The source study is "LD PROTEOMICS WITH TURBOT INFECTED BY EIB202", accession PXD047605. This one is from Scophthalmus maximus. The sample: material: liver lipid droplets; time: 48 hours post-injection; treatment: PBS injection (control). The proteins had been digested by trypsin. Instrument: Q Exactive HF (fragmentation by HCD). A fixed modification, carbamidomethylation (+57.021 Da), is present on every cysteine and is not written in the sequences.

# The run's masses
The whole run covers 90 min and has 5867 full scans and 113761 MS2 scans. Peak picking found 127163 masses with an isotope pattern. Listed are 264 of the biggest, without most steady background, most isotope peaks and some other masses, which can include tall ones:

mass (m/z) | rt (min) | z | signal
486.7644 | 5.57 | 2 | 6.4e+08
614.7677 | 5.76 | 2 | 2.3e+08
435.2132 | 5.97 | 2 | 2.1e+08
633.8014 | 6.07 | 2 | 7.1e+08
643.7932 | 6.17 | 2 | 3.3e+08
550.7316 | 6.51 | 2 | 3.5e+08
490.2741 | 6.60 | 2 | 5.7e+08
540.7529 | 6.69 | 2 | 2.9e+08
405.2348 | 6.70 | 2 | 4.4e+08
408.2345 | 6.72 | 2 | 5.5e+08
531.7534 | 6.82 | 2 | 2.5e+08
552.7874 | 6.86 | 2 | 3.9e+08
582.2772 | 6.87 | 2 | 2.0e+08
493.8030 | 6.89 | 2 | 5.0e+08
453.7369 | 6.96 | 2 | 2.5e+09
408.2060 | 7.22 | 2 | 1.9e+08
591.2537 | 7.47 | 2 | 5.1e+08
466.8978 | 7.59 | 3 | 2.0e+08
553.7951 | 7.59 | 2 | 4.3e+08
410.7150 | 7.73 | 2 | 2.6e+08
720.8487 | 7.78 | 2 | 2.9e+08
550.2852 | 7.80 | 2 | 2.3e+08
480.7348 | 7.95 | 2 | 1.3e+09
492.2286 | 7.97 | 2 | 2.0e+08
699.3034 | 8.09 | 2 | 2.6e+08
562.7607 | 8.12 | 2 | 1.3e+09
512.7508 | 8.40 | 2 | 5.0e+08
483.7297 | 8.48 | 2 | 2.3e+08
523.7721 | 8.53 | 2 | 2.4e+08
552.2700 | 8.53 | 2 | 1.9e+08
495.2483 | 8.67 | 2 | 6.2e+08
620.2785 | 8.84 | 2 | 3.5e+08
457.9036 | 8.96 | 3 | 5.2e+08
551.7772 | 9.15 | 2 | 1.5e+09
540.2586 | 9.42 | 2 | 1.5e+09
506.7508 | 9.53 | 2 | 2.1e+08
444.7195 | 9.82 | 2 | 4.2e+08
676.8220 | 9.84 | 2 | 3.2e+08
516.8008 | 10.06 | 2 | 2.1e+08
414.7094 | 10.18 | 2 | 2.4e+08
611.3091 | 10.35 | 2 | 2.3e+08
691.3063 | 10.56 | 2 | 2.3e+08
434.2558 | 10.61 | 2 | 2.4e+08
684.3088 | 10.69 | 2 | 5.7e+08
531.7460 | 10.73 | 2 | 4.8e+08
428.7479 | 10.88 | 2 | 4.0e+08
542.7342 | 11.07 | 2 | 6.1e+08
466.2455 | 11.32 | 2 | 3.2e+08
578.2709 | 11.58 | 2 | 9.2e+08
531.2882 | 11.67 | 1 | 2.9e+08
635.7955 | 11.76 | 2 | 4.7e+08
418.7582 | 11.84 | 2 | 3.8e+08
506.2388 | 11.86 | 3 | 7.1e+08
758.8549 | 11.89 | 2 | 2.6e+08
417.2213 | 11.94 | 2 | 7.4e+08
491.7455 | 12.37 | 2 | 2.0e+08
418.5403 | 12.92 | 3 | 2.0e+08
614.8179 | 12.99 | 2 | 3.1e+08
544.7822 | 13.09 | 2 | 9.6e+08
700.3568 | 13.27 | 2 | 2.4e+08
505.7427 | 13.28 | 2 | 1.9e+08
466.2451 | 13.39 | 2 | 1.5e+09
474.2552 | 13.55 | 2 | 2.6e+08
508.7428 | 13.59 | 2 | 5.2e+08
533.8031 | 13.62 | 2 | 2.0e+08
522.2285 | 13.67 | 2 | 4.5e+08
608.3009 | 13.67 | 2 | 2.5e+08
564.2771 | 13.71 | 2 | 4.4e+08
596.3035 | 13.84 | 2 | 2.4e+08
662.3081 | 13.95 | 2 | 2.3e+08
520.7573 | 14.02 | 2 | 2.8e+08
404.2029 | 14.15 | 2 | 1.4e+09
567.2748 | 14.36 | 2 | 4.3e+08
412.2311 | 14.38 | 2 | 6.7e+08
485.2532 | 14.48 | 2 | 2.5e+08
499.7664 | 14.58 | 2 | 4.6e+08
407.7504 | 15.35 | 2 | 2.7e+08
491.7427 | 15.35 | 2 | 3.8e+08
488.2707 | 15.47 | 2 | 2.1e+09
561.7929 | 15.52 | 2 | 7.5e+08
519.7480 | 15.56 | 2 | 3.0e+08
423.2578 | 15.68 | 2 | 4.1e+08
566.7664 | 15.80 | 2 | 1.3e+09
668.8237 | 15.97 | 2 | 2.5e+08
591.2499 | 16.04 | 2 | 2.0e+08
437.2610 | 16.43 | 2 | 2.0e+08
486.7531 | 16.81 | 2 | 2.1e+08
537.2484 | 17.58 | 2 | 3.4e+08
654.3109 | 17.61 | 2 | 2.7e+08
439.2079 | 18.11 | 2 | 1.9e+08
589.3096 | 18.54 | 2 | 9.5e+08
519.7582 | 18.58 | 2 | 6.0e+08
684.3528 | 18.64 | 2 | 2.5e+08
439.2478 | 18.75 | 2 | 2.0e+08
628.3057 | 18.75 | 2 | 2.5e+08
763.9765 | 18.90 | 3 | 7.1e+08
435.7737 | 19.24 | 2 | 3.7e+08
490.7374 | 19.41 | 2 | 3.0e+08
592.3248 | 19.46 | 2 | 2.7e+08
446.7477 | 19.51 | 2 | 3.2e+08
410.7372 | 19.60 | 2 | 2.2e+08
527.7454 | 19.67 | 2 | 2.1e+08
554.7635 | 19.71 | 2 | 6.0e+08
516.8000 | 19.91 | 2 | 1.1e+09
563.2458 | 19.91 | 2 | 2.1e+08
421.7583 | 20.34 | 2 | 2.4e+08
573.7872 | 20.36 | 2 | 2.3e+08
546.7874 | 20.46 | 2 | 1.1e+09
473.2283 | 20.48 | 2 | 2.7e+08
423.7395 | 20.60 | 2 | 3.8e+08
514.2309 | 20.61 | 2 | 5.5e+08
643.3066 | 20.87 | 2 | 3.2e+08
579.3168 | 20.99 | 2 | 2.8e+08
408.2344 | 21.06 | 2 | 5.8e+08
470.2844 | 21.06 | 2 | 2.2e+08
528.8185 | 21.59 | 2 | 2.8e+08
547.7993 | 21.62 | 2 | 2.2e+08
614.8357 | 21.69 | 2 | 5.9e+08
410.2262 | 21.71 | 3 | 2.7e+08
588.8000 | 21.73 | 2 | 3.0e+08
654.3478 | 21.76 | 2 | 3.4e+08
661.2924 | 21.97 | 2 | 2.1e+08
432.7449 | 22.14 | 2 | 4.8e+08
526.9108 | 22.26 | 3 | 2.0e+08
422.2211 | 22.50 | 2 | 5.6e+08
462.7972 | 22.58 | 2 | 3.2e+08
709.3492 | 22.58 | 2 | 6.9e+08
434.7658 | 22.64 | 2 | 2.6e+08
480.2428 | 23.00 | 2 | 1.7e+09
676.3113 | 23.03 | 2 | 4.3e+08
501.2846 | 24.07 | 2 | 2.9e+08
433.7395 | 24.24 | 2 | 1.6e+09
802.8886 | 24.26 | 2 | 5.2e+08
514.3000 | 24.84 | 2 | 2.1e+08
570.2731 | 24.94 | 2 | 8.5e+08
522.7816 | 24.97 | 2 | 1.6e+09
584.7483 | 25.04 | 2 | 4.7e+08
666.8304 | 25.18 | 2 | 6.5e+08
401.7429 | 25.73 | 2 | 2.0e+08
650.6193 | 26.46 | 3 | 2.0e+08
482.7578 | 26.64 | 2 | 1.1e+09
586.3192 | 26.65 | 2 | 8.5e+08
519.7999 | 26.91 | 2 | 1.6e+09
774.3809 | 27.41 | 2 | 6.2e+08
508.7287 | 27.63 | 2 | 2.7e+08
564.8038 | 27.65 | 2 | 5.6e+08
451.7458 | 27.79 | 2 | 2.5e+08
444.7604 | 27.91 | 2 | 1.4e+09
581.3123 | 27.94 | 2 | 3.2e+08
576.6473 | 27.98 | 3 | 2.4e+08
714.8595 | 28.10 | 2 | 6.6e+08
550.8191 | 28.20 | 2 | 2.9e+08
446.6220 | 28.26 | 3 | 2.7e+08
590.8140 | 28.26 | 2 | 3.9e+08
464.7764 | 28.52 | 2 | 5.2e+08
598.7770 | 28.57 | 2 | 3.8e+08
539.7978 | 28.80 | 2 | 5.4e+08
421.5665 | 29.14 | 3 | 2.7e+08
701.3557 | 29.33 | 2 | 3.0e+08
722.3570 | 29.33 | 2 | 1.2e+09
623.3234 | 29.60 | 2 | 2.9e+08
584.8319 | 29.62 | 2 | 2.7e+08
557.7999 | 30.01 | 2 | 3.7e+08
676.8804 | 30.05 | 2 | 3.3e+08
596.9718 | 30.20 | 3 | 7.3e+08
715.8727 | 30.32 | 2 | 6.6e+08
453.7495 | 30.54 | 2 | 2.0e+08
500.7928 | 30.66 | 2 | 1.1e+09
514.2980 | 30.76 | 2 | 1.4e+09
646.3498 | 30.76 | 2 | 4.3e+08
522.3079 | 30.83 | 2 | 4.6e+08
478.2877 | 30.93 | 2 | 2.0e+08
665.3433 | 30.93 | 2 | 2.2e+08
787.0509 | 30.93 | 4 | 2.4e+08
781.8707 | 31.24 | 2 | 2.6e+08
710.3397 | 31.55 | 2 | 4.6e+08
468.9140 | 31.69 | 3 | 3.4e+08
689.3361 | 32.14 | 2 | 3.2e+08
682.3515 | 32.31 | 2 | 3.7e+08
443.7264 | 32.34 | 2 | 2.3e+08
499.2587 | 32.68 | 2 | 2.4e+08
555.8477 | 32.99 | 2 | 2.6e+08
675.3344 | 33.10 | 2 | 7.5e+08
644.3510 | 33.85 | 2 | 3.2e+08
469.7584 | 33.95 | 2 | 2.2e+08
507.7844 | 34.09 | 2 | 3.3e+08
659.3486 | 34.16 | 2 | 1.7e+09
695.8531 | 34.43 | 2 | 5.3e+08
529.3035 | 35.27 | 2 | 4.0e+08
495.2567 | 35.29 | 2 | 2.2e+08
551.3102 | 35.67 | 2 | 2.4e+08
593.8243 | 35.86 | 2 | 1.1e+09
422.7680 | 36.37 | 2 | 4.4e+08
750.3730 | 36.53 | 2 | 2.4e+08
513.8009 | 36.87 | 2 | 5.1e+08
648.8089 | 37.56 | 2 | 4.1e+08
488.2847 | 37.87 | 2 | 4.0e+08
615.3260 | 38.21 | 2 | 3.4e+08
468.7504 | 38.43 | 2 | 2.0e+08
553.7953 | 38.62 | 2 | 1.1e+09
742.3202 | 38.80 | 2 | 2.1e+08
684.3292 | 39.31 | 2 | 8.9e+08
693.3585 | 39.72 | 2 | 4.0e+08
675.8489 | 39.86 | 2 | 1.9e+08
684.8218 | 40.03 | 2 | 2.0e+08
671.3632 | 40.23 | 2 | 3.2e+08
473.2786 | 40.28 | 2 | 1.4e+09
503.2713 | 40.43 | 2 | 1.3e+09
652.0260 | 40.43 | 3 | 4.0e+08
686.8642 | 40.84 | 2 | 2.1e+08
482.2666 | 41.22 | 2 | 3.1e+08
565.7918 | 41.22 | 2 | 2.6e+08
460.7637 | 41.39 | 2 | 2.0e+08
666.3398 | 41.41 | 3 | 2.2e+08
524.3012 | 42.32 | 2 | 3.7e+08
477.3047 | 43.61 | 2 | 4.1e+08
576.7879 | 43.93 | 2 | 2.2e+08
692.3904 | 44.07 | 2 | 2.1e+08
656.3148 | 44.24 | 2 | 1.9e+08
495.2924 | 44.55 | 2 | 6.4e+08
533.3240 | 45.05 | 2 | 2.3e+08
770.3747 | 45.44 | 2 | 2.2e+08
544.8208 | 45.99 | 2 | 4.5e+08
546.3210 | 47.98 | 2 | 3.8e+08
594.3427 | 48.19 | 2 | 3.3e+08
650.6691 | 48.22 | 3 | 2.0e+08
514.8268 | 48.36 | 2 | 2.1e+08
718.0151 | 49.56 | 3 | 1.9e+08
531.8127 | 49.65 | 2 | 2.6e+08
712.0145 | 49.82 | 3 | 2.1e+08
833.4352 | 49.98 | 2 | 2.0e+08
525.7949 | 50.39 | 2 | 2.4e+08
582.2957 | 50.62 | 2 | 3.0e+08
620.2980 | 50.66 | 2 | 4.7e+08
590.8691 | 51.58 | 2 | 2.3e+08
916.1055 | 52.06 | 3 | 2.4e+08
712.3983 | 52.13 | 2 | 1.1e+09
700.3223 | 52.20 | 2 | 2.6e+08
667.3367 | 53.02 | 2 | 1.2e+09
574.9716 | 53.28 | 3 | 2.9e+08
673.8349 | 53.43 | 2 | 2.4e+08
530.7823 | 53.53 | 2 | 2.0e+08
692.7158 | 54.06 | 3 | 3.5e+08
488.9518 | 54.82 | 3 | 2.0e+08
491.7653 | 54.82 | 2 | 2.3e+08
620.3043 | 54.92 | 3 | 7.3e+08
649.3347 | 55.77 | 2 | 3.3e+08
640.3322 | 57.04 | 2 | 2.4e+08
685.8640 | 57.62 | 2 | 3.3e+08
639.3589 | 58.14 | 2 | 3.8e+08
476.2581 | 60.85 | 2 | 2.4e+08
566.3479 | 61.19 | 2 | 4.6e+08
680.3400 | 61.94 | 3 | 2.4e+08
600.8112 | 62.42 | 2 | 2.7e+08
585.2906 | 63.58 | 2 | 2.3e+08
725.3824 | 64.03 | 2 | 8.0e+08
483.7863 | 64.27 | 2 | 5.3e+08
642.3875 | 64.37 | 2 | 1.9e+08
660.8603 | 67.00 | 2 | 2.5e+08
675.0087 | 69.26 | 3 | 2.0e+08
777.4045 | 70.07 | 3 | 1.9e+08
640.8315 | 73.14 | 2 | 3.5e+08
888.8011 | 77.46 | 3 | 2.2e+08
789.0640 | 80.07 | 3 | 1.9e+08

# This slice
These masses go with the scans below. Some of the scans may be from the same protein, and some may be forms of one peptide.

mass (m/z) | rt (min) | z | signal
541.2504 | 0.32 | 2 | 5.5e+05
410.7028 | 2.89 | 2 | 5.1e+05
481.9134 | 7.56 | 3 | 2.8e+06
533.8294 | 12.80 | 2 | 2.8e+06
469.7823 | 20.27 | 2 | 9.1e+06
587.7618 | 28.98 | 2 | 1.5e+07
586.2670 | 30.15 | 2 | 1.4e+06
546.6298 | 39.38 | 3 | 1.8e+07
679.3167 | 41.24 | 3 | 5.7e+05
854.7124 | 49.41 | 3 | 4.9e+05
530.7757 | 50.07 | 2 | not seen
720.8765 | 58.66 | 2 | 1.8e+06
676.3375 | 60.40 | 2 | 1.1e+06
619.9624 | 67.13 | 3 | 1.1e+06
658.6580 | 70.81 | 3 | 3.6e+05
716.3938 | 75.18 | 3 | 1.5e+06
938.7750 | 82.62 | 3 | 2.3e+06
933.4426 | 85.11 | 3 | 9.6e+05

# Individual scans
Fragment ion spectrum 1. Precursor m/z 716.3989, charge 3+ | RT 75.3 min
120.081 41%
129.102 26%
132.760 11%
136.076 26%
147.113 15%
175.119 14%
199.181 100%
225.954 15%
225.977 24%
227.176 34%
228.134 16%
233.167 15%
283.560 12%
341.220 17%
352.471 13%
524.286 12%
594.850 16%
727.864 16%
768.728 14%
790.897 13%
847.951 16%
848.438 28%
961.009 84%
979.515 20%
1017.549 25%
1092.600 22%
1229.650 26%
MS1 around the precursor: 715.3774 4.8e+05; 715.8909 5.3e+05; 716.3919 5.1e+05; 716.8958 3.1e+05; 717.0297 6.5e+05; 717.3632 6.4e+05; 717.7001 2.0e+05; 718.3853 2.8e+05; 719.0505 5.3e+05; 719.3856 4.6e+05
Ions assigned: 147.113 y1 +K, 979.515 y9, 1092.600 y10 +L, 1229.650 y11 +H, 790.897 y14++ +STY, 961.009 y18++, 1017.549 y19++ +L, 227.176 b2 +IL, 341.220 b4 +GG, 129.102 y1-H2O, 199.181 a2, 228.134 internal LGG, 120.081 F immonium, 136.076 Y immonium
Potential peptides:
#1 ILGGLLSTYHLTGDALFLDK	high, 90%
Protein: alpha-1,2-Mannosidase (SMAX5B_018745, A0A2U9BQN2)

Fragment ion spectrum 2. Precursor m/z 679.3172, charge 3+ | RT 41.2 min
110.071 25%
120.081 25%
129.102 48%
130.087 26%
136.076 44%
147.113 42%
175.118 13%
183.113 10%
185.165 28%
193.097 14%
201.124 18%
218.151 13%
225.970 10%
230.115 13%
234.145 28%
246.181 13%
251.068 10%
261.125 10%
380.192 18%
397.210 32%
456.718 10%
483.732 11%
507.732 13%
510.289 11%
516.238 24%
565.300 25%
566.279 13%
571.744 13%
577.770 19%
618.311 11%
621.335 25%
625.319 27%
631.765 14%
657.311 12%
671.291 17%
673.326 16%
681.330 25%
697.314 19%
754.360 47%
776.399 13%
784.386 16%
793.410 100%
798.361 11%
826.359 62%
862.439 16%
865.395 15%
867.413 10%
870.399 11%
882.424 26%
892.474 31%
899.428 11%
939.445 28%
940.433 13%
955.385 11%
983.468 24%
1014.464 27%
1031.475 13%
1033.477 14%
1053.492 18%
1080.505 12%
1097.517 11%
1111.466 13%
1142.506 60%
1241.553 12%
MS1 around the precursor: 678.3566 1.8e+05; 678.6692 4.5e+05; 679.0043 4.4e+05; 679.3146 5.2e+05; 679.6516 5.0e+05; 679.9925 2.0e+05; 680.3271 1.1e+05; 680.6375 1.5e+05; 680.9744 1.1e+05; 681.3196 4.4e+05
Ions assigned: 147.113 y1 +K, 234.145 y2 +S, 397.210 y3 +Y, 510.289 y4 +L, 625.319 y5 +D, 754.360 y6 +E, 882.424 y7 +Q, 983.468 y8 +T, 1097.517 y9 +N, 380.192 b3 +LEH, 566.279 b4 +W, 697.314 b5 +M, 826.359 b6 +E, 939.445 b7 +L, 1053.492 b8 +N, 577.770 b9++ +T, 129.102 y1-H2O, 130.087 y1-NH3, 865.395 y7-NH3, 483.732 y8-NH3++, 1080.505 y9-NH3, 798.361 a6, 673.326 parent-H2O+++, 230.115 internal TQ, 110.071 H immonium, 136.076 Y immonium
Potential peptides:
#1 LEHWMELNTQEDLYSK	very high, 99%
Protein: Glycosyltransferase 8 domain-containing protein 1 (F2P81_012876, A0A2U9BHP9)

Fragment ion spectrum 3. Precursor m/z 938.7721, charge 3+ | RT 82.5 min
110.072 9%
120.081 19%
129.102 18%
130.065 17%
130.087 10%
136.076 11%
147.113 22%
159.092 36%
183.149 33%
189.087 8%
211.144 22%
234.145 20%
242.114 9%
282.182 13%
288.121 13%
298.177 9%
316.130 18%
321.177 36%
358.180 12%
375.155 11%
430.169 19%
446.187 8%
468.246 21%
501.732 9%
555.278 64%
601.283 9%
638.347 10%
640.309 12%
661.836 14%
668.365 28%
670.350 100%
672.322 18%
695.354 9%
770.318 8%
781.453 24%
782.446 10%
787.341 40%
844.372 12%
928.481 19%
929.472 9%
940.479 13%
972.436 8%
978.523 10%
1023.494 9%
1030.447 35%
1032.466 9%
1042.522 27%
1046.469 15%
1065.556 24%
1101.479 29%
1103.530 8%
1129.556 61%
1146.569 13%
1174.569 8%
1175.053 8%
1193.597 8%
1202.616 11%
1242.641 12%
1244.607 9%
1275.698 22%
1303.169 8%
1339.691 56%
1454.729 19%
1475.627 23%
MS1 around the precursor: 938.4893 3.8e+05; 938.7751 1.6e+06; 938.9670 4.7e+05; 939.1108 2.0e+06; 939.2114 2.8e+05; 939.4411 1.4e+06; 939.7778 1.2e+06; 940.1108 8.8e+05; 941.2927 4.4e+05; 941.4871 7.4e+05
Ions assigned: 147.113 y1 +K, 234.145 y2 +S, 321.177 y3 +S, 468.246 y4 +F, 555.278 y5 +S, 668.365 y6 +L, 781.453 y7 +L, 928.481 y8 +M(ox), 1042.522 y9 +N, 1129.556 y10 +S, 1242.641 y11 +L, 1339.691 y12 +P, 670.350 y12++, 1454.729 y13 +D, 316.130 b2 +WE, 430.169 b3 +N, 640.309 b5 +PL, 787.341 b6 +M(ox), 844.372 b7 +G, 1030.447 b8 +W, 1101.479 b9 +A, 1475.627 b13, 129.102 y1-H2O, 130.087 y1-NH3, 978.523 y9-CH4SO, 1065.556 y10-CH4SO, 1275.698 y12-CH4SO, 638.347 y12-CH4SO++, 661.836 y12-NH3++, 770.318 b6-NH3, 183.149 internal PL-CO, 189.087 internal ST, 211.144 internal PL, 288.121 internal TAD, 298.177 internal PLS, 358.180 internal PLM(ox), 601.283 internal PLM(ox)GW, 672.322 internal PLM(ox)GWA, 120.081 F immonium, 159.092 W immonium
Potential peptides:
#1 WENPLM(ox)GWASTADPLSNM(ox)LLSFSSK	very high, 99%
Protein: NADH dehydrogenase [ubiquinone] iron-sulfur protein 4, mitochondrial (SMAX5B_010341, A0A2U9BTD4)

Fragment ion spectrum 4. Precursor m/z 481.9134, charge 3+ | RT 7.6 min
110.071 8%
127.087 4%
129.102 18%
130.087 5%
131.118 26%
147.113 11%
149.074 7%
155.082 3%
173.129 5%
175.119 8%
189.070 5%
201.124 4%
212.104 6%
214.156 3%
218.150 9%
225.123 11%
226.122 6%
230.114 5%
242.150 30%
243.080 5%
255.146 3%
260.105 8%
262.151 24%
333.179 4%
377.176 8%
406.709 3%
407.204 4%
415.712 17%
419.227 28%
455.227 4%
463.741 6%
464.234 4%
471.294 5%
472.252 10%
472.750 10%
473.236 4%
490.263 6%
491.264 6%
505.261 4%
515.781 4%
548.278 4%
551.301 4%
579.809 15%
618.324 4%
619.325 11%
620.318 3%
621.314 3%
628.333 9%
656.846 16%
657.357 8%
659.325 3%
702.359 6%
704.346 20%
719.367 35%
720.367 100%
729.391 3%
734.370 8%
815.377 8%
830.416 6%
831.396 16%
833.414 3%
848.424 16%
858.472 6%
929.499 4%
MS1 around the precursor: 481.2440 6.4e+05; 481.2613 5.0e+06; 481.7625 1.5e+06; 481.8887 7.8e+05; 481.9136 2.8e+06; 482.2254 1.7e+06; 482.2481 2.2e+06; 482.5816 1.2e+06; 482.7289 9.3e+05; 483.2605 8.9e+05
Ions assigned: 147.113 y1 +K, 471.294 y4 +PNL, 858.472 y8, 929.499 y9 +A, 515.781 y10++ +T, 551.301 y11++ +A, 579.809 y12++ +G, 628.333 y13++ +P, 419.227 y13+++, 656.846 y14++ +G, 189.070 b2 +MG, 129.102 y1-H2O, 130.087 y1-NH3, 619.325 y13-H2O++
Potential peptides:
#1 MGPGATAGSDKPNLK	high, 90%
Protein: guanylate cyclase (F2P81_002165, A0A6A4TDH1)
Likely interfering peptide: IQTQIDSR, 2+, precursor 480.76. Ions: 175.119 y1, 242.150 b2, 262.151 y2, 377.176 y3, 490.263 y4, 618.324 y5, 719.367 y6

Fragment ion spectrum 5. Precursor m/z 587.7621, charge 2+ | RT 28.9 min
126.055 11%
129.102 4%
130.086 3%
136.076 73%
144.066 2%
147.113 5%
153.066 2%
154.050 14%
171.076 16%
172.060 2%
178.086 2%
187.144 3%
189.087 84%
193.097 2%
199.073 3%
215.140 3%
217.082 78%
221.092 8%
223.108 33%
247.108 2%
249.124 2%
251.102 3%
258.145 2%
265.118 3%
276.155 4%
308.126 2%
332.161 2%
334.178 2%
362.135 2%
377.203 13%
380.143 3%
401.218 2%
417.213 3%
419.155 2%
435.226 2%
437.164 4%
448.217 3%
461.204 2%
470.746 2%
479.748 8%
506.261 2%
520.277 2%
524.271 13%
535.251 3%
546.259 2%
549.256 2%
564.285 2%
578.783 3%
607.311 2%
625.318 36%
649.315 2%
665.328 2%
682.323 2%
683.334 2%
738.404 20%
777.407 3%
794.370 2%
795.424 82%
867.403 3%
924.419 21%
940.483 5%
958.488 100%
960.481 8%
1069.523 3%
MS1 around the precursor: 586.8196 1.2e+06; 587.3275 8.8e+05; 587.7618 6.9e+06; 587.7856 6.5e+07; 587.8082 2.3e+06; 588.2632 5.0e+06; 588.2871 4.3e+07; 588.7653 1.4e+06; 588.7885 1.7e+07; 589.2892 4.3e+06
Ions assigned: 147.113 y1 +K, 448.217 y3 +WD, 535.251 y4 +S, 682.323 y5 +F, 867.403 y7 +AN, 924.419 y8 +G, 251.102 b2 +SY, 308.126 b3 +G, 129.102 y1-H2O, 130.086 y1-NH3, 223.108 a2, 136.076 Y immonium
Potential peptides:
#1 SYGANFSWDK	very high, 99%
Protein: NADH dehydrogenase [ubiquinone] iron-sulfur protein 4, mitochondrial (SMAX5B_010341, A0A2U9BTD4)
Likely interfering peptide: SEYGLTFTEK, 2+, precursor 587.78. Ions: 217.082 b2, 276.155 y2, 377.203 y3, 380.143 b3, 437.164 b4, 524.271 y4, 625.318 y5, 738.404 y6, 795.424 y7, 958.488 y8

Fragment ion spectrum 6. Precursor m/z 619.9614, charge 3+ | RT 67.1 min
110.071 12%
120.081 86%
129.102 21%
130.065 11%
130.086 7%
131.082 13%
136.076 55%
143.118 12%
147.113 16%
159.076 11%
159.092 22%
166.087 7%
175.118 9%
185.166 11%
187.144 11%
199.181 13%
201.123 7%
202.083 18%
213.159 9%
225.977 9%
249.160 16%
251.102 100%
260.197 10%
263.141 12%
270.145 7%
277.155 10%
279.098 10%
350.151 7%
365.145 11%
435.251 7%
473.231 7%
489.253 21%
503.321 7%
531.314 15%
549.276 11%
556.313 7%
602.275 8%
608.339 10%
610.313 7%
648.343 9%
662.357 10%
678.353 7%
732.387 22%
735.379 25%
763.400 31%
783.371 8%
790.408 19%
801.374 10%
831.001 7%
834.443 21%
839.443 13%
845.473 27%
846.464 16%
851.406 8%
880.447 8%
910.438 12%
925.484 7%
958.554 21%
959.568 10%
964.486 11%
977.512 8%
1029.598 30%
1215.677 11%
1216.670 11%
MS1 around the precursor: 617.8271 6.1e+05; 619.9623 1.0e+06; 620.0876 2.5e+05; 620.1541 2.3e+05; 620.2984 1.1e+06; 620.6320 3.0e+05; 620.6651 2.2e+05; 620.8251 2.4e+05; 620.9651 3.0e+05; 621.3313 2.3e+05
Ions assigned: 147.113 y1 +K, 260.197 y2 +I, 531.314 y5 +AAE, 662.357 y6 +M, 763.400 y7 +T, 910.438 y8 +M(ox), 159.076 b2 +SA, 473.231 b5 +TNV, 602.275 b6 +E, 801.374 b8 +QA, 129.102 y1-H2O, 130.086 y1-NH3, 783.371 b8-H2O, 131.082 a2, 120.081 F immonium
Potential peptides:
#1 SATNVEQAFM(ox)TMAAEIK	very high, 98%
Protein: a variant or close relative of guanylate cyclase (F2P81_002165, A0A6A4TDH1)
Likely interfering peptide: DYSNYWAIINDLKDK, 3+, precursor 619.97. Ions: 279.098 b2, 503.321 y4, 732.387 y6, 845.473 y7, 958.554 y8, 1029.598 y9, 1215.677 y10

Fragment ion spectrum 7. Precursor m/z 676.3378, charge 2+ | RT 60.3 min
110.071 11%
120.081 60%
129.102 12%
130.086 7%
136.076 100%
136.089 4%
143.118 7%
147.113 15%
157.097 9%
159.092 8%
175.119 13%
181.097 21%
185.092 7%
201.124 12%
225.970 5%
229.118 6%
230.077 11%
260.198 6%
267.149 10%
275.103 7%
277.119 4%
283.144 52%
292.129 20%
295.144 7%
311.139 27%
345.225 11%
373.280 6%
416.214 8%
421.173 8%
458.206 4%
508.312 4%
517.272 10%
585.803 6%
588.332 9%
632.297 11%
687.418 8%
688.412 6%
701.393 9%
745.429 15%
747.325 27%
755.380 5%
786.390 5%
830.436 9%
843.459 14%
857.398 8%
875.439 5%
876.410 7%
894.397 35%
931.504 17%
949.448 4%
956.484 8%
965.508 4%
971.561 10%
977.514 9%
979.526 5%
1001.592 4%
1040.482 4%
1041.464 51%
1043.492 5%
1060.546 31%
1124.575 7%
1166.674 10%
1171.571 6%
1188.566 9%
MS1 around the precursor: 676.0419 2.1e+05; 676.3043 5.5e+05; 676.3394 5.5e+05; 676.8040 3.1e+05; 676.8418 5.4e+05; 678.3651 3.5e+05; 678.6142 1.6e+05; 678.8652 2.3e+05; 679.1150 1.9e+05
Ions assigned: 147.113 y1 +K, 260.198 y2 +L, 373.280 y3 +I, 688.412 y5 +WE, 745.429 y6 +G, 931.504 y7 +W, 1060.546 y8 +E, 292.129 b2 +YQ, 421.173 b3 +E, 129.102 y1-H2O, 130.086 y1-NH3, 1171.571 y9-NH3, 585.803 y9-H2O++, 275.103 b2-NH3, 136.076 Y immonium, 159.092 W immonium
Potential peptides:
#1 YQEWGWEILK	very high, 99%
Protein: alpha-1,2-Mannosidase (SMAX5B_018745, A0A2U9BQN2)

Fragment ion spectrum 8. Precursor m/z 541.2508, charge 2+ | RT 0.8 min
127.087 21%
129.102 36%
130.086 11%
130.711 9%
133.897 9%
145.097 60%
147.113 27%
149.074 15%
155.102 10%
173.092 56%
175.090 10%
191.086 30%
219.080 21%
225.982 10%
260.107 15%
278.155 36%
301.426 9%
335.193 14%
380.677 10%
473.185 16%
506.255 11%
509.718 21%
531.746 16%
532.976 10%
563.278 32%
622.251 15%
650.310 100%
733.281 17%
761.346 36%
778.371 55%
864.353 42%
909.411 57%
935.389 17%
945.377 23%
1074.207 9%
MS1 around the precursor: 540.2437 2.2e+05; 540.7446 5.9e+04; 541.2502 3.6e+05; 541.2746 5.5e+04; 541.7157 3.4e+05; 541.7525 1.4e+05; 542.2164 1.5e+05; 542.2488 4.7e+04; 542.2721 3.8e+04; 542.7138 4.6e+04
Ions assigned: 147.113 y1 +K, 335.193 y3 +ST, 506.255 y5 +GN, 563.278 y6 +G, 650.310 y7 +S, 778.371 y8 +Q, 909.411 y9 +M, 173.092 b2 +TA, 935.389 b10, 129.102 y1-H2O, 130.086 y1-NH3, 761.346 y8-NH3, 145.097 a2, 260.107 internal MQ
Potential peptides:
#1 TAMQSGGNSTK	very high, 99%
Protein: NADH dehydrogenase [ubiquinone] iron-sulfur protein 4, mitochondrial (SMAX5B_010341, A0A2U9BTD4)

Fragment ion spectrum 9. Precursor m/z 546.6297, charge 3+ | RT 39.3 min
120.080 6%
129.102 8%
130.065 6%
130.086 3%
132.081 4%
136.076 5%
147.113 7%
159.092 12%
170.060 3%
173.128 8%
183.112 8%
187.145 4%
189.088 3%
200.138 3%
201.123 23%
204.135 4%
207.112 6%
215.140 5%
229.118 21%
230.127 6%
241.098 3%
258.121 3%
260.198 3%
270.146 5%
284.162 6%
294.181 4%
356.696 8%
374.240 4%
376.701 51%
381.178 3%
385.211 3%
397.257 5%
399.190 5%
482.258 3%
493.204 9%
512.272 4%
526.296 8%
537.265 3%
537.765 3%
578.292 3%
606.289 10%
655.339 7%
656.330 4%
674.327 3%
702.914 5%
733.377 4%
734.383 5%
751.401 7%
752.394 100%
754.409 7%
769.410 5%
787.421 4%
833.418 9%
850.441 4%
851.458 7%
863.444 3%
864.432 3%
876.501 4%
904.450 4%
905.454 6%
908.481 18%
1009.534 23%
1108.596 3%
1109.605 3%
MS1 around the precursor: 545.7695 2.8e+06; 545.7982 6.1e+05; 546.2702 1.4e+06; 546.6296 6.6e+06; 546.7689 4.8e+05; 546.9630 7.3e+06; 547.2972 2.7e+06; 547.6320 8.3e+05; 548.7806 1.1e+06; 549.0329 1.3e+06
Ions assigned: 147.113 y1 +K, 260.198 y2 +I, 397.257 y3 +H, 526.296 y4 +E, 655.339 y5 +E, 752.394 y6 +P, 376.701 y6++, 851.458 y7 +V, 908.481 y8 +G, 1009.534 y9 +T, 1108.596 y10 +V, 229.118 b2 +LD, 787.421 b8, 129.102 y1-H2O, 130.086 y1-NH3, 734.383 y6-H2O, 512.272 b5-H2O, 769.410 b8-H2O, 201.123 a2, 189.088 internal ST, 493.204 internal PEEH, 606.289 internal PEEHI, 1109.605 y10 13C
Potential peptides:
#1 LDISTVTGVPEEHIK	very high, 99%
Protein: NADH dehydrogenase [ubiquinone] iron-sulfur protein 4, mitochondrial (SMAX5B_010341, A0A2U9BTD4)

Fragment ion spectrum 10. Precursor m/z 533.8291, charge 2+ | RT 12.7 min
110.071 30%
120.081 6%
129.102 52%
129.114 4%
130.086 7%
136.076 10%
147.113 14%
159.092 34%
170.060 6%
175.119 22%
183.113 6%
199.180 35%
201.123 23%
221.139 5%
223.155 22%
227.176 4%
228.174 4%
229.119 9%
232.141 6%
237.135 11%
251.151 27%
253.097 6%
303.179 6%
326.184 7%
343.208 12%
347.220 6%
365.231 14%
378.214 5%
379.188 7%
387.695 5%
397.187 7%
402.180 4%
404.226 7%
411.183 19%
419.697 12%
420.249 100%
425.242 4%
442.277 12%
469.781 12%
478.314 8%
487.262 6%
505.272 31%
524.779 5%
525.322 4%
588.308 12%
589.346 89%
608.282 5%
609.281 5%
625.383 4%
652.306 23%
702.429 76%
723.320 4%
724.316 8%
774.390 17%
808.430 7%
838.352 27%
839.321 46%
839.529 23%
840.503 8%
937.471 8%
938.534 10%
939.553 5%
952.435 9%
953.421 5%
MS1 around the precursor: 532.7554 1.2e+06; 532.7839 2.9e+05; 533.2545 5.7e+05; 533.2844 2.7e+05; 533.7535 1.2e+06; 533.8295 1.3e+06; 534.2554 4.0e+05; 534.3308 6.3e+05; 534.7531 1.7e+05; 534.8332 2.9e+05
Ions assigned: 175.119 y1 +R, 343.208 y3 +PA, 442.277 y4 +V, 589.346 y5 +F, 702.429 y6 +I, 420.249 y7++ +H, 469.781 y8++ +V, 228.174 b2 +KV, 365.231 b3 +H, 478.314 b4 +I, 625.383 b5 +F, 326.184 y3-NH3, 347.220 b3-H2O, 525.322 parent-NH3++, 110.071 H immonium, 120.081 F immonium, 129.114 R immonium
Potential peptides:
#1 KVHIFVPAR	very high, 99%
Protein: NADH dehydrogenase [ubiquinone] iron-sulfur protein 4, mitochondrial (SMAX5B_010341, A0A2U9BTD4)

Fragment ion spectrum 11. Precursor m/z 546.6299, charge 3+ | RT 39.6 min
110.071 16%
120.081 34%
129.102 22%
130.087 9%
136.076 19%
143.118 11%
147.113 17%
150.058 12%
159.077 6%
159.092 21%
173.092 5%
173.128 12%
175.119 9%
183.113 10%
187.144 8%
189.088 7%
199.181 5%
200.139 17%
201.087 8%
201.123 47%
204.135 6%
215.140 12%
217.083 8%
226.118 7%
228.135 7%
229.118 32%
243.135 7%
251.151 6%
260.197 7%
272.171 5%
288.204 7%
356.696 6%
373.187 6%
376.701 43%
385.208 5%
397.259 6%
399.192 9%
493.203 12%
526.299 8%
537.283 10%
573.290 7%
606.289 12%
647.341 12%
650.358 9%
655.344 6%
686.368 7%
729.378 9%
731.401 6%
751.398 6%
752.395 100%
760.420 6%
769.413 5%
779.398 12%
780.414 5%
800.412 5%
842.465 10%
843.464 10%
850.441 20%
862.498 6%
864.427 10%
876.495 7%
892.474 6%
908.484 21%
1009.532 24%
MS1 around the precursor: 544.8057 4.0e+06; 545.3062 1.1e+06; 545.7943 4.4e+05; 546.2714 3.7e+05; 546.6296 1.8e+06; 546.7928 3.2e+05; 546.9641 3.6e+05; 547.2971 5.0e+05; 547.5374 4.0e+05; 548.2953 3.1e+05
The same precursor as scan 9 and at about the same time. Recurring here: that scan's y2, y3, y4, y5, y6, y6++, y8 and y9.
Ions assigned: 147.113 y1 +K, 260.197 y2 +I, 397.259 y3 +H, 526.299 y4 +E, 655.344 y5 +E, 752.395 y6 +P, 376.701 y6++, 908.484 y8 +GV, 1009.532 y9 +T, 229.118 b2 +LD, 129.102 y1-H2O, 130.087 y1-NH3, 769.413 b8-H2O, 201.123 a2, 159.077 internal TG, 189.088 internal ST, 251.151 internal HI, 493.203 internal PEEH, 606.289 internal PEEHI, 110.071 H immonium
Potential peptides:
#1 LDISTVTGVPEEHIK	very high, 99%
Protein: NADH dehydrogenase [ubiquinone] iron-sulfur protein 4, mitochondrial (SMAX5B_010341, A0A2U9BTD4)

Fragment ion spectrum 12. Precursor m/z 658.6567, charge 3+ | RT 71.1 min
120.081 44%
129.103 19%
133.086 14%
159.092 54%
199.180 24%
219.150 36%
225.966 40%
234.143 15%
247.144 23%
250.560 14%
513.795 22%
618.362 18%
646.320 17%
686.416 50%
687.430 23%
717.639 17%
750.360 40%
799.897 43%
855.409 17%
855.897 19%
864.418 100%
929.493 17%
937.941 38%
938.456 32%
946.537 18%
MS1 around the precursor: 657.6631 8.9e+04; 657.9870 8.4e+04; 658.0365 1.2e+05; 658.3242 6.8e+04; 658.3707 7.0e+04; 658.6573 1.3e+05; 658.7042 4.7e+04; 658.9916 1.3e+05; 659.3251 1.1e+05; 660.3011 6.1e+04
Ions assigned: no ion series assigned
Potential peptides: unidentified

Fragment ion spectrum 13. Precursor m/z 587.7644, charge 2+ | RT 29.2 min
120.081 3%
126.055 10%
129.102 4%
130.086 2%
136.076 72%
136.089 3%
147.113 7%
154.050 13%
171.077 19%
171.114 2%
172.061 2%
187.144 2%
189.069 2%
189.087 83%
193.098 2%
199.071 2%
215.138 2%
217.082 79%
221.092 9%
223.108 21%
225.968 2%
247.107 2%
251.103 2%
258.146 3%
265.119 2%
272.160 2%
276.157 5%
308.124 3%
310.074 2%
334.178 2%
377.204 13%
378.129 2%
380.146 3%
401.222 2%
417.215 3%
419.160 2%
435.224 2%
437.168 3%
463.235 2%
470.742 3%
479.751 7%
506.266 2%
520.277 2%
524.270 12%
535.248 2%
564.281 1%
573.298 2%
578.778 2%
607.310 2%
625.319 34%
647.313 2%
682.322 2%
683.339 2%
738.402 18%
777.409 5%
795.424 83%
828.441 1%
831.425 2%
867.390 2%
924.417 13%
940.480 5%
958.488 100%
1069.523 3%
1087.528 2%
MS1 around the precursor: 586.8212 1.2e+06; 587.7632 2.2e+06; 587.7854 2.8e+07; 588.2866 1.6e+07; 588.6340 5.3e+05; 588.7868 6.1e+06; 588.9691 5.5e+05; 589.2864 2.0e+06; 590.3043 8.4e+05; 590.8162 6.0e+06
The same precursor as scan 5 and at about the same time. Shared peaks include that scan's b2, b3, y1, y4, y5, y7 and y8.
Ions assigned: 147.113 y1 +K, 535.248 y4 +SWD, 682.322 y5 +F, 867.390 y7 +AN, 924.417 y8 +G, 251.103 b2 +SY, 308.124 b3 +G, 129.102 y1-H2O, 130.086 y1-NH3, 223.108 a2, 120.081 F immonium, 136.076 Y immonium
Potential peptides:
#1 SYGANFSWDK	very high, 98%
Protein: NADH dehydrogenase [ubiquinone] iron-sulfur protein 4, mitochondrial (SMAX5B_010341, A0A2U9BTD4)
Likely interfering peptide: SEYGLTFTEK, 2+, precursor 587.78. Ions: 217.082 b2, 276.157 y2, 377.204 y3, 380.146 b3, 437.168 b4, 524.270 y4, 625.319 y5, 738.402 y6, 795.424 y7, 958.488 y8, 1087.528 y9

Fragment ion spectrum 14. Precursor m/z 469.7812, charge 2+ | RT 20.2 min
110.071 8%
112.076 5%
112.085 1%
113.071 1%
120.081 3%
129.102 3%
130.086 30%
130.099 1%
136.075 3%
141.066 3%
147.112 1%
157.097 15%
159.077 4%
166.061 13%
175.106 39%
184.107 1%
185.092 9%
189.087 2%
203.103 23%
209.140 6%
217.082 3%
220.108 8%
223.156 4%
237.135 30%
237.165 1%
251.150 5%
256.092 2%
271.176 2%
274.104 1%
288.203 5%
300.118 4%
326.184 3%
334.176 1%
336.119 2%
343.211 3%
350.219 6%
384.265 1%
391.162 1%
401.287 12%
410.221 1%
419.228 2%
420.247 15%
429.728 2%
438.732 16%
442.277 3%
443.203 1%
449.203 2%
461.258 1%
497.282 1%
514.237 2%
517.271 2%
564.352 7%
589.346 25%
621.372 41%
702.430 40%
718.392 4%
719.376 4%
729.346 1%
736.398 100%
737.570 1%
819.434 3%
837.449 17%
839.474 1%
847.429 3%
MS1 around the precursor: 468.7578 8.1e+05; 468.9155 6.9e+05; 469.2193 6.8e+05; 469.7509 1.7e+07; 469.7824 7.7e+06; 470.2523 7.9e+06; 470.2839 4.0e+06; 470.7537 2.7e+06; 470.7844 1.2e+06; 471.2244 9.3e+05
Relative to scan 10, this peptide measures about 128.10 Da lighter. The peaks in common include scan 10's y3, y4, y5, y6 and y7++. Moved by the same mass: that scan's b3 to 237.135 (b2 here), b4 to 350.219 (b3 here), b5 to 497.282 (b4 here).
Ions assigned: 343.211 y3 +PAR, 442.277 y4 +V, 589.346 y5 +F, 702.430 y6 +I, 420.247 y7++ +H, 237.135 b2 +VH, 350.219 b3 +I, 497.282 b4 +F, 326.184 y3-NH3, 209.140 a2, 110.071 H immonium, 112.085 R-NH3 immonium, 120.081 F immonium
Potential peptides:
#1 VHIFVPAR	very high, 99%
Protein: NADH dehydrogenase [ubiquinone] iron-sulfur protein 4, mitochondrial (SMAX5B_010341, A0A2U9BTD4)
Likely interfering peptide: TTDGYLLR, 2+, precursor 469.75. Ions: 203.103 b2, 288.203 y2, 401.287 y3, 564.352 y4, 621.372 y5, 736.398 y6, 837.449 y7

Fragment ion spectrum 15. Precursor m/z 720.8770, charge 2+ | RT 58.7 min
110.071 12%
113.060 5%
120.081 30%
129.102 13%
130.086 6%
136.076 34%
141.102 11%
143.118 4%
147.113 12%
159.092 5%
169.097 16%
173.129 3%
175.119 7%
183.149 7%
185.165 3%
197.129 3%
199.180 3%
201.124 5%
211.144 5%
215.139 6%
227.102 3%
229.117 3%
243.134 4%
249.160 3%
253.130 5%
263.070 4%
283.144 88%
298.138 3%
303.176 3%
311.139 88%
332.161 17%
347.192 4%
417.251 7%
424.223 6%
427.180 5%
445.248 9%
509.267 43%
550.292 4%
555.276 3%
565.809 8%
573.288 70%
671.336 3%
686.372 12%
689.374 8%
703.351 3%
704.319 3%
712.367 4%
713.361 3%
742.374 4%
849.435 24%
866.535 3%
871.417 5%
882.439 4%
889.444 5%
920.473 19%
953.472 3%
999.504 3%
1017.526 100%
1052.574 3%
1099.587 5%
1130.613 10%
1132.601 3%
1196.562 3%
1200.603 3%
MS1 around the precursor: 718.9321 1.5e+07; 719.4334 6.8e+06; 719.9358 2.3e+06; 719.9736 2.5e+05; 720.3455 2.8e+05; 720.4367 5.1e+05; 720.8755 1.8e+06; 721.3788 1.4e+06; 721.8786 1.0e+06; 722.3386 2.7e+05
Ions assigned: 147.113 y1 +K, 347.192 y3 +AE, 573.288 y5 +PE, 686.372 y6 +I, 849.435 y7 +Y, 920.473 y8 +A, 1017.526 y9 +P, 509.267 y9++, 1130.613 y10 +L, 565.809 y10++, 311.139 b2 +FY, 424.223 b3 +L, 129.102 y1-H2O, 130.086 y1-NH3, 555.276 y5-H2O, 283.144 a2, 712.367 parent-NH3++, 141.102 internal PA-CO, 169.097 internal PA, 183.149 internal LP-CO, 211.144 internal LP, 227.102 internal PE, 298.138 internal PEA, 332.161 internal PAY, 427.180 internal PEAE, 445.248 internal YLPA, 671.336 internal PAYIPE, 120.081 F immonium, 136.076 Y immonium
Potential peptides:
#1 FYLPAYIPEAEK	very high, 99%
Protein: Glycosyltransferase 8 domain-containing protein 1 (F2P81_012876, A0A2U9BHP9)

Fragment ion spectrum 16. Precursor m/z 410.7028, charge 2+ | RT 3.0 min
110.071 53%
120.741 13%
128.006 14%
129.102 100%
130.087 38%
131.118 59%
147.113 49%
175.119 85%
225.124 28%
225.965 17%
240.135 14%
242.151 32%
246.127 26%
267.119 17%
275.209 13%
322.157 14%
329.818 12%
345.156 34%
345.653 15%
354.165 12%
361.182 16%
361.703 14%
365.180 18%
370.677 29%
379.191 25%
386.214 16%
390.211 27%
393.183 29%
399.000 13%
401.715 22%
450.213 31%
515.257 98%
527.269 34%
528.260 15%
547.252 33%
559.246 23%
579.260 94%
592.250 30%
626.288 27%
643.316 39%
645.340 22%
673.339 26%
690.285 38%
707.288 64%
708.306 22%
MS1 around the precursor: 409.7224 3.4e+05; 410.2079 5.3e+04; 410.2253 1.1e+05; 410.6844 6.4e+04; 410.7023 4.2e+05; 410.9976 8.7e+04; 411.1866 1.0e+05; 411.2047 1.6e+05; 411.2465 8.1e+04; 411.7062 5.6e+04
Ions assigned: no ion series assigned
Potential peptides: unidentified

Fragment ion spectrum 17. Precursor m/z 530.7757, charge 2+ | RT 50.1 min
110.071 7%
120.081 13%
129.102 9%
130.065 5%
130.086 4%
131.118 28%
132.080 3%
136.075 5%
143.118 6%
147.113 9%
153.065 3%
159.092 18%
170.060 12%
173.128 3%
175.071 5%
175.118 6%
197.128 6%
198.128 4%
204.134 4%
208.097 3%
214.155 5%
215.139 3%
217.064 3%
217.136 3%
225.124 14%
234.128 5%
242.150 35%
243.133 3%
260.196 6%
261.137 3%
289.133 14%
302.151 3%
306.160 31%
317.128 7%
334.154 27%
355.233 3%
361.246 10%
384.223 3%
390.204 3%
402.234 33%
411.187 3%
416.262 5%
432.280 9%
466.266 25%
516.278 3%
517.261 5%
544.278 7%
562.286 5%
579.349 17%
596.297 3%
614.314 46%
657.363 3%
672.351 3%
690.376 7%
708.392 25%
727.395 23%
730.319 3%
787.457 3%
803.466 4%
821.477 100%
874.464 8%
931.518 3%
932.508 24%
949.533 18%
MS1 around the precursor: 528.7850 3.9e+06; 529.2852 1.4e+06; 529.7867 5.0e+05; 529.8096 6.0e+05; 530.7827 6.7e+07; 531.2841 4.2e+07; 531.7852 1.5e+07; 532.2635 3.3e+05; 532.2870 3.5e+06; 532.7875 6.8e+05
Ions assigned: 147.113 y1 +K, 204.134 y2 +G, 402.234 y4 +PT, 517.261 y5 +D, 614.314 y6 +P, 727.395 y7 +I, 874.464 y8 +F, 334.154 b2 +WF, 129.102 y1-H2O, 130.086 y1-NH3, 384.223 y4-H2O, 306.160 a2, 411.187 internal PDPT, 120.081 F immonium, 159.092 W immonium
Potential peptides:
#1 WFIPDPTGK	very high, 99%
Protein: Glycosyltransferase 8 domain-containing protein 1 (F2P81_012876, A0A2U9BHP9)

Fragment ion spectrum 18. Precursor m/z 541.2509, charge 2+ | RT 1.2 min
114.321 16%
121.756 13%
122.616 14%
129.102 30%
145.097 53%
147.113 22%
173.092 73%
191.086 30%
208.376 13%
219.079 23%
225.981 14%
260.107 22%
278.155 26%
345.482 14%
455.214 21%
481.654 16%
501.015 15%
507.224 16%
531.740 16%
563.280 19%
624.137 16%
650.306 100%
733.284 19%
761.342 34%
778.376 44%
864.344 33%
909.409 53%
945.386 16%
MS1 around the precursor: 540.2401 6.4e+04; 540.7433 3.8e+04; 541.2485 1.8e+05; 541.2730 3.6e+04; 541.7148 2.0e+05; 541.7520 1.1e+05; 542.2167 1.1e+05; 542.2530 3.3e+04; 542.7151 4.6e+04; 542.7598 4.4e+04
The same precursor as scan 8 and at about the same time. The peaks in common include that scan's b2, y1, y6, y7, y8 and y9.
Ions assigned: 147.113 y1 +K, 563.280 y6, 650.306 y7 +S, 778.376 y8 +Q, 909.409 y9 +M, 455.214 y9++, 173.092 b2 +TA, 129.102 y1-H2O, 761.342 y8-NH3, 145.097 a2, 260.107 internal MQ
Potential peptides:
#1 TAMQSGGNSTK	very high, 99%
Protein: NADH dehydrogenase [ubiquinone] iron-sulfur protein 4, mitochondrial (SMAX5B_010341, A0A2U9BTD4)

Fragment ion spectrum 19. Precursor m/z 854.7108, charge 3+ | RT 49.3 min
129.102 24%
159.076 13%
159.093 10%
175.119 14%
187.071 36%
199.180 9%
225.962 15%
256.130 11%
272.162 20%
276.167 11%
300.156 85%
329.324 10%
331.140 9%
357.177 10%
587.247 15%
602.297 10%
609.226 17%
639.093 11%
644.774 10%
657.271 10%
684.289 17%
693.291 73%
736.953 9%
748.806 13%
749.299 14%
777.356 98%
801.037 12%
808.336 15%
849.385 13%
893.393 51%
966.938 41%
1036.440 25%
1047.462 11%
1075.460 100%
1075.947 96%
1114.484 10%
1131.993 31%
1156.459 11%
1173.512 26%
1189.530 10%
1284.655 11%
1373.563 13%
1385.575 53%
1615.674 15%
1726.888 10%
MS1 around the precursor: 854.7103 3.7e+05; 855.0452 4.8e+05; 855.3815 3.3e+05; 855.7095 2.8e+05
Ions assigned: no ion series assigned
Potential peptides: no confident match

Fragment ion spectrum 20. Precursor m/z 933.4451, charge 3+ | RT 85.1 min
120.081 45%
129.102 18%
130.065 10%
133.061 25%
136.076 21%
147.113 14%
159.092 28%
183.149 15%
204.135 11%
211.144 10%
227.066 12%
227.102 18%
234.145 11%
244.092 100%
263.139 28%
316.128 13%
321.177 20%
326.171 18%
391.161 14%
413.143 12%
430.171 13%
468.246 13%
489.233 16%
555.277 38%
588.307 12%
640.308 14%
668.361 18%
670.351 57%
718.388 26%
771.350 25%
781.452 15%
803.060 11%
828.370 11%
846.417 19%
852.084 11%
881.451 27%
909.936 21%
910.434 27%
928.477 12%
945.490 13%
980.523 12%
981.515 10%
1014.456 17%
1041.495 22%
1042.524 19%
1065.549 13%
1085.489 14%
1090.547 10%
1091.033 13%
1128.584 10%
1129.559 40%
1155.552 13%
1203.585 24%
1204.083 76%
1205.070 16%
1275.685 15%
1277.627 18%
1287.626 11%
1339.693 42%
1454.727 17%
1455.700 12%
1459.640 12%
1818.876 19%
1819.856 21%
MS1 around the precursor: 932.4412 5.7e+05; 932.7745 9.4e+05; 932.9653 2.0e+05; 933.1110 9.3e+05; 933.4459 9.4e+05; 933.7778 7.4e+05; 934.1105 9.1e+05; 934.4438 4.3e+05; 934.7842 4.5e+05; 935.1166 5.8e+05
Against scan 3, this peptide measures about 15.98 Da lighter. Shared peaks include scan 3's y6, y7, y8, y9, y10, y12, y12++ and y13. Shifted by that mass: that scan's b6 to 771.350, b8 to 1014.456, b9 to 1085.489, b13 to 1459.640.
Ions assigned: 147.113 y1 +K, 234.145 y2 +S, 321.177 y3 +S, 468.246 y4 +F, 555.277 y5 +S, 668.361 y6 +L, 781.452 y7 +L, 928.477 y8 +M(ox), 1042.524 y9 +N, 1129.559 y10 +S, 1339.693 y12 +PL, 670.351 y12++, 1454.727 y13 +D, 316.128 b2 +WE, 430.171 b3 +N, 640.308 b5 +PL, 771.350 b6 +M, 828.370 b7 +G, 1014.456 b8 +W, 1085.489 b9 +A, 1459.640 b13, 129.102 y1-H2O, 326.171 y6-NH3++, 413.143 b3-NH3, 183.149 internal PL-CO, 211.144 internal PL, 244.092 internal EN, 120.081 F immonium, 159.092 W immonium
Potential peptides:
#1 WENPLMGWASTADPLSNM(ox)LLSFSSK	very high, 99%
Protein: NADH dehydrogenase [ubiquinone] iron-sulfur protein 4, mitochondrial (SMAX5B_010341, A0A2U9BTD4)
Likely interfering peptide: YFAGNLASGGAAGATSLCFVYPLDFAR, 3+, precursor 932.79. Ions: 718.388 y6, 881.451 y7, 980.523 y8, 1287.626 y10

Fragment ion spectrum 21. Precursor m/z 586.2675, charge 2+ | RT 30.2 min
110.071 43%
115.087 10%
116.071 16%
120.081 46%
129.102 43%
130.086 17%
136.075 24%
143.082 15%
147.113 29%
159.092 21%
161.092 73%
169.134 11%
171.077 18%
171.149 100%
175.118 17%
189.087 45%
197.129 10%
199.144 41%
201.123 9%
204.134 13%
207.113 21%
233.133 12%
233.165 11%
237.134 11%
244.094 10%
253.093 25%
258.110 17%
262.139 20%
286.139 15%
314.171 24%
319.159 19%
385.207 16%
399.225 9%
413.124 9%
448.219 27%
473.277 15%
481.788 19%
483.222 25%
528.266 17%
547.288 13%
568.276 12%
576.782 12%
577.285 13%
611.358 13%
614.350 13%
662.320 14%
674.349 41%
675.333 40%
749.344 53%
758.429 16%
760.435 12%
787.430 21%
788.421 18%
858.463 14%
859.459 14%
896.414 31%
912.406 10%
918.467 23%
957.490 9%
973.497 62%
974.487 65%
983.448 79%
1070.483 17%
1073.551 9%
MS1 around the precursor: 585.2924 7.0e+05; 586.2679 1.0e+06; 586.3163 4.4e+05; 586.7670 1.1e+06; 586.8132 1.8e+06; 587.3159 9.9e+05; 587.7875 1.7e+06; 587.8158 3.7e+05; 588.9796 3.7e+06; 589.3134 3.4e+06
Ions assigned: 147.113 y1 +K, 262.139 y2 +D, 448.219 y3 +W, 547.288 y4 +V, 662.320 y5 +D, 749.344 y6 +S, 896.414 y7 +F, 983.448 y8 +S, 1070.483 y9 +S, 189.087 b2 +TS, 129.102 y1-H2O, 130.086 y1-NH3, 483.222 y8-H2O++, 171.077 b2-H2O, 258.110 b3-H2O, 161.092 a2, 120.081 F immonium, 159.092 W immonium
Potential peptides:
#1 TSSFSDVWDK	very high, 99%
Protein: Glycosyltransferase 8 domain-containing protein 1 (F2P81_012876, A0A2U9BHP9)
Likely interfering peptide: VVDALGNAIDGK, 2+, precursor 586.32. Ions: 199.144 b2, 204.134 y2, 314.171 b3, 319.159 y3, 385.207 b4, 674.349 y7, 787.430 y8, 858.463 y9, 973.497 y10

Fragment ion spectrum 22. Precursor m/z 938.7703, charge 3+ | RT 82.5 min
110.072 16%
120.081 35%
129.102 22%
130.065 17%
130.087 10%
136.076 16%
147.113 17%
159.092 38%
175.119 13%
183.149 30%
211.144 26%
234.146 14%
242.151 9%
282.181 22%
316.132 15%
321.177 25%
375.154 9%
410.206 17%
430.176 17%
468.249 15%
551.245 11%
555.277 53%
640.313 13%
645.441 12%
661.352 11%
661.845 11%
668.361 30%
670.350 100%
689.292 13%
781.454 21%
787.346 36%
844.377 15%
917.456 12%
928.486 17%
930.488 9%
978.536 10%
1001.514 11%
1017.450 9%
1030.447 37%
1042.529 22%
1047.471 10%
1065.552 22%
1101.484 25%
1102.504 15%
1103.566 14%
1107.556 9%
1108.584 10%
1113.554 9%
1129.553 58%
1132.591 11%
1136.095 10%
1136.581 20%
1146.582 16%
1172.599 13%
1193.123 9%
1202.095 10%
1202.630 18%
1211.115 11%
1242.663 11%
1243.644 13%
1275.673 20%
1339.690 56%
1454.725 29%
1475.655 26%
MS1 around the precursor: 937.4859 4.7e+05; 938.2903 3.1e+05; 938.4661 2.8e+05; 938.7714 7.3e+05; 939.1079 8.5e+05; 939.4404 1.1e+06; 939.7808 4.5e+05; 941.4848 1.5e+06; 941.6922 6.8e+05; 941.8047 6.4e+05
Same precursor as scan 3 and at about the same time. Recurring here: scan 3's y7, y8, y9, y10, y11, y12, y12++ and y13.
Ions assigned: 147.113 y1 +K, 234.146 y2 +S, 321.177 y3 +S, 468.249 y4 +F, 555.277 y5 +S, 668.361 y6 +L, 781.454 y7 +L, 928.486 y8 +M(ox), 1042.529 y9 +N, 1129.553 y10 +S, 1242.663 y11 +L, 1339.690 y12 +P, 670.350 y12++, 1454.725 y13 +D, 316.132 b2 +WE, 430.176 b3 +N, 640.313 b5 +PL, 787.346 b6 +M(ox), 844.377 b7 +G, 1030.447 b8 +W, 1101.484 b9 +A, 1475.655 b13, 129.102 y1-H2O, 130.087 y1-NH3, 978.536 y9-CH4SO, 661.352 y12-H2O++, 661.845 y12-NH3++, 183.149 internal PL-CO, 211.144 internal PL, 375.154 internal STAD, 120.081 F immonium, 159.092 W immonium
Potential peptides:
#1 WENPLM(ox)GWASTADPLSNM(ox)LLSFSSK	high, 90%
Protein: NADH dehydrogenase [ubiquinone] iron-sulfur protein 4, mitochondrial (SMAX5B_010341, A0A2U9BTD4)

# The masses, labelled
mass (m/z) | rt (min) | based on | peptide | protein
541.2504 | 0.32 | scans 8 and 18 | TAMQSGGNSTK | NADH dehydrogenase [ubiquinone] iron-sulfur protein 4, mitochondrial (A0A2U9BTD4)
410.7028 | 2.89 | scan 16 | no label | -
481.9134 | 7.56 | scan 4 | MGPGATAGSDKPNLK | guanylate cyclase (A0A6A4TDH1)
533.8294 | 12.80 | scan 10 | KVHIFVPAR | NADH dehydrogenase [ubiquinone] iron-sulfur protein 4, mitochondrial (A0A2U9BTD4)
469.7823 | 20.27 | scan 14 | VHIFVPAR | NADH dehydrogenase [ubiquinone] iron-sulfur protein 4, mitochondrial (A0A2U9BTD4)
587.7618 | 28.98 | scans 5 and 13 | SYGANFSWDK | NADH dehydrogenase [ubiquinone] iron-sulfur protein 4, mitochondrial (A0A2U9BTD4)
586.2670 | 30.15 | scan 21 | TSSFSDVWDK | Glycosyltransferase 8 domain-containing protein 1 (A0A2U9BHP9)
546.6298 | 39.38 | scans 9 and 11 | LDISTVTGVPEEHIK | NADH dehydrogenase [ubiquinone] iron-sulfur protein 4, mitochondrial (A0A2U9BTD4)
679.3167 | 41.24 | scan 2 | LEHWMELNTQEDLYSK | Glycosyltransferase 8 domain-containing protein 1 (A0A2U9BHP9)
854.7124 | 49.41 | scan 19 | no label | -
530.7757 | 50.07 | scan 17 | WFIPDPTGK | Glycosyltransferase 8 domain-containing protein 1 (A0A2U9BHP9)
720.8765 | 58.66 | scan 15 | FYLPAYIPEAEK | Glycosyltransferase 8 domain-containing protein 1 (A0A2U9BHP9)
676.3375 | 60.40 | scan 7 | YQEWGWEILK | alpha-1,2-Mannosidase (A0A2U9BQN2)
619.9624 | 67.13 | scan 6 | SATNVEQAFM(ox)TMAAEIK | a variant or close relative of guanylate cyclase (A0A6A4TDH1)
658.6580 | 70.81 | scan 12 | no label | -
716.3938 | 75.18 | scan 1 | ILGGLLSTYHLTGDALFLDK | alpha-1,2-Mannosidase (A0A2U9BQN2)
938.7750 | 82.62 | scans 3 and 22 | WENPLM(ox)GWASTADPLSNM(ox)LLSFSSK | NADH dehydrogenase [ubiquinone] iron-sulfur protein 4, mitochondrial (A0A2U9BTD4)
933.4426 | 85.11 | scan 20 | WENPLMGWASTADPLSNM(ox)LLSFSSK | NADH dehydrogenase [ubiquinone] iron-sulfur protein 4, mitochondrial (A0A2U9BTD4)

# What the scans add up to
- Scans 1 and 7: 2 peptides of alpha-1,2-Mannosidase (SMAX5B_018745, A0A2U9BQN2). These scans cover residues 282-301 and 562-571 of its 650 residues.
- Scans 2, 15, 17 and 21: 4 peptides of Glycosyltransferase 8 domain-containing protein 1 (F2P81_012876, A0A2U9BHP9). These scans cover residues 237-248, 344-359 and 422-440 of its 451 residues.
- Scans 3, 5, 8, 9, 10, 11, 13, 14, 18, 20 and 22: 6 peptides of NADH dehydrogenase [ubiquinone] iron-sulfur protein 4, mitochondrial (SMAX5B_010341, A0A2U9BTD4). These scans cover residues 374-388, 391-410, 422-446 and 467-476 of its 483 residues.
- Scans 4 and 6: 2 peptides of guanylate cyclase (F2P81_002165, A0A6A4TDH1) or of its close relatives.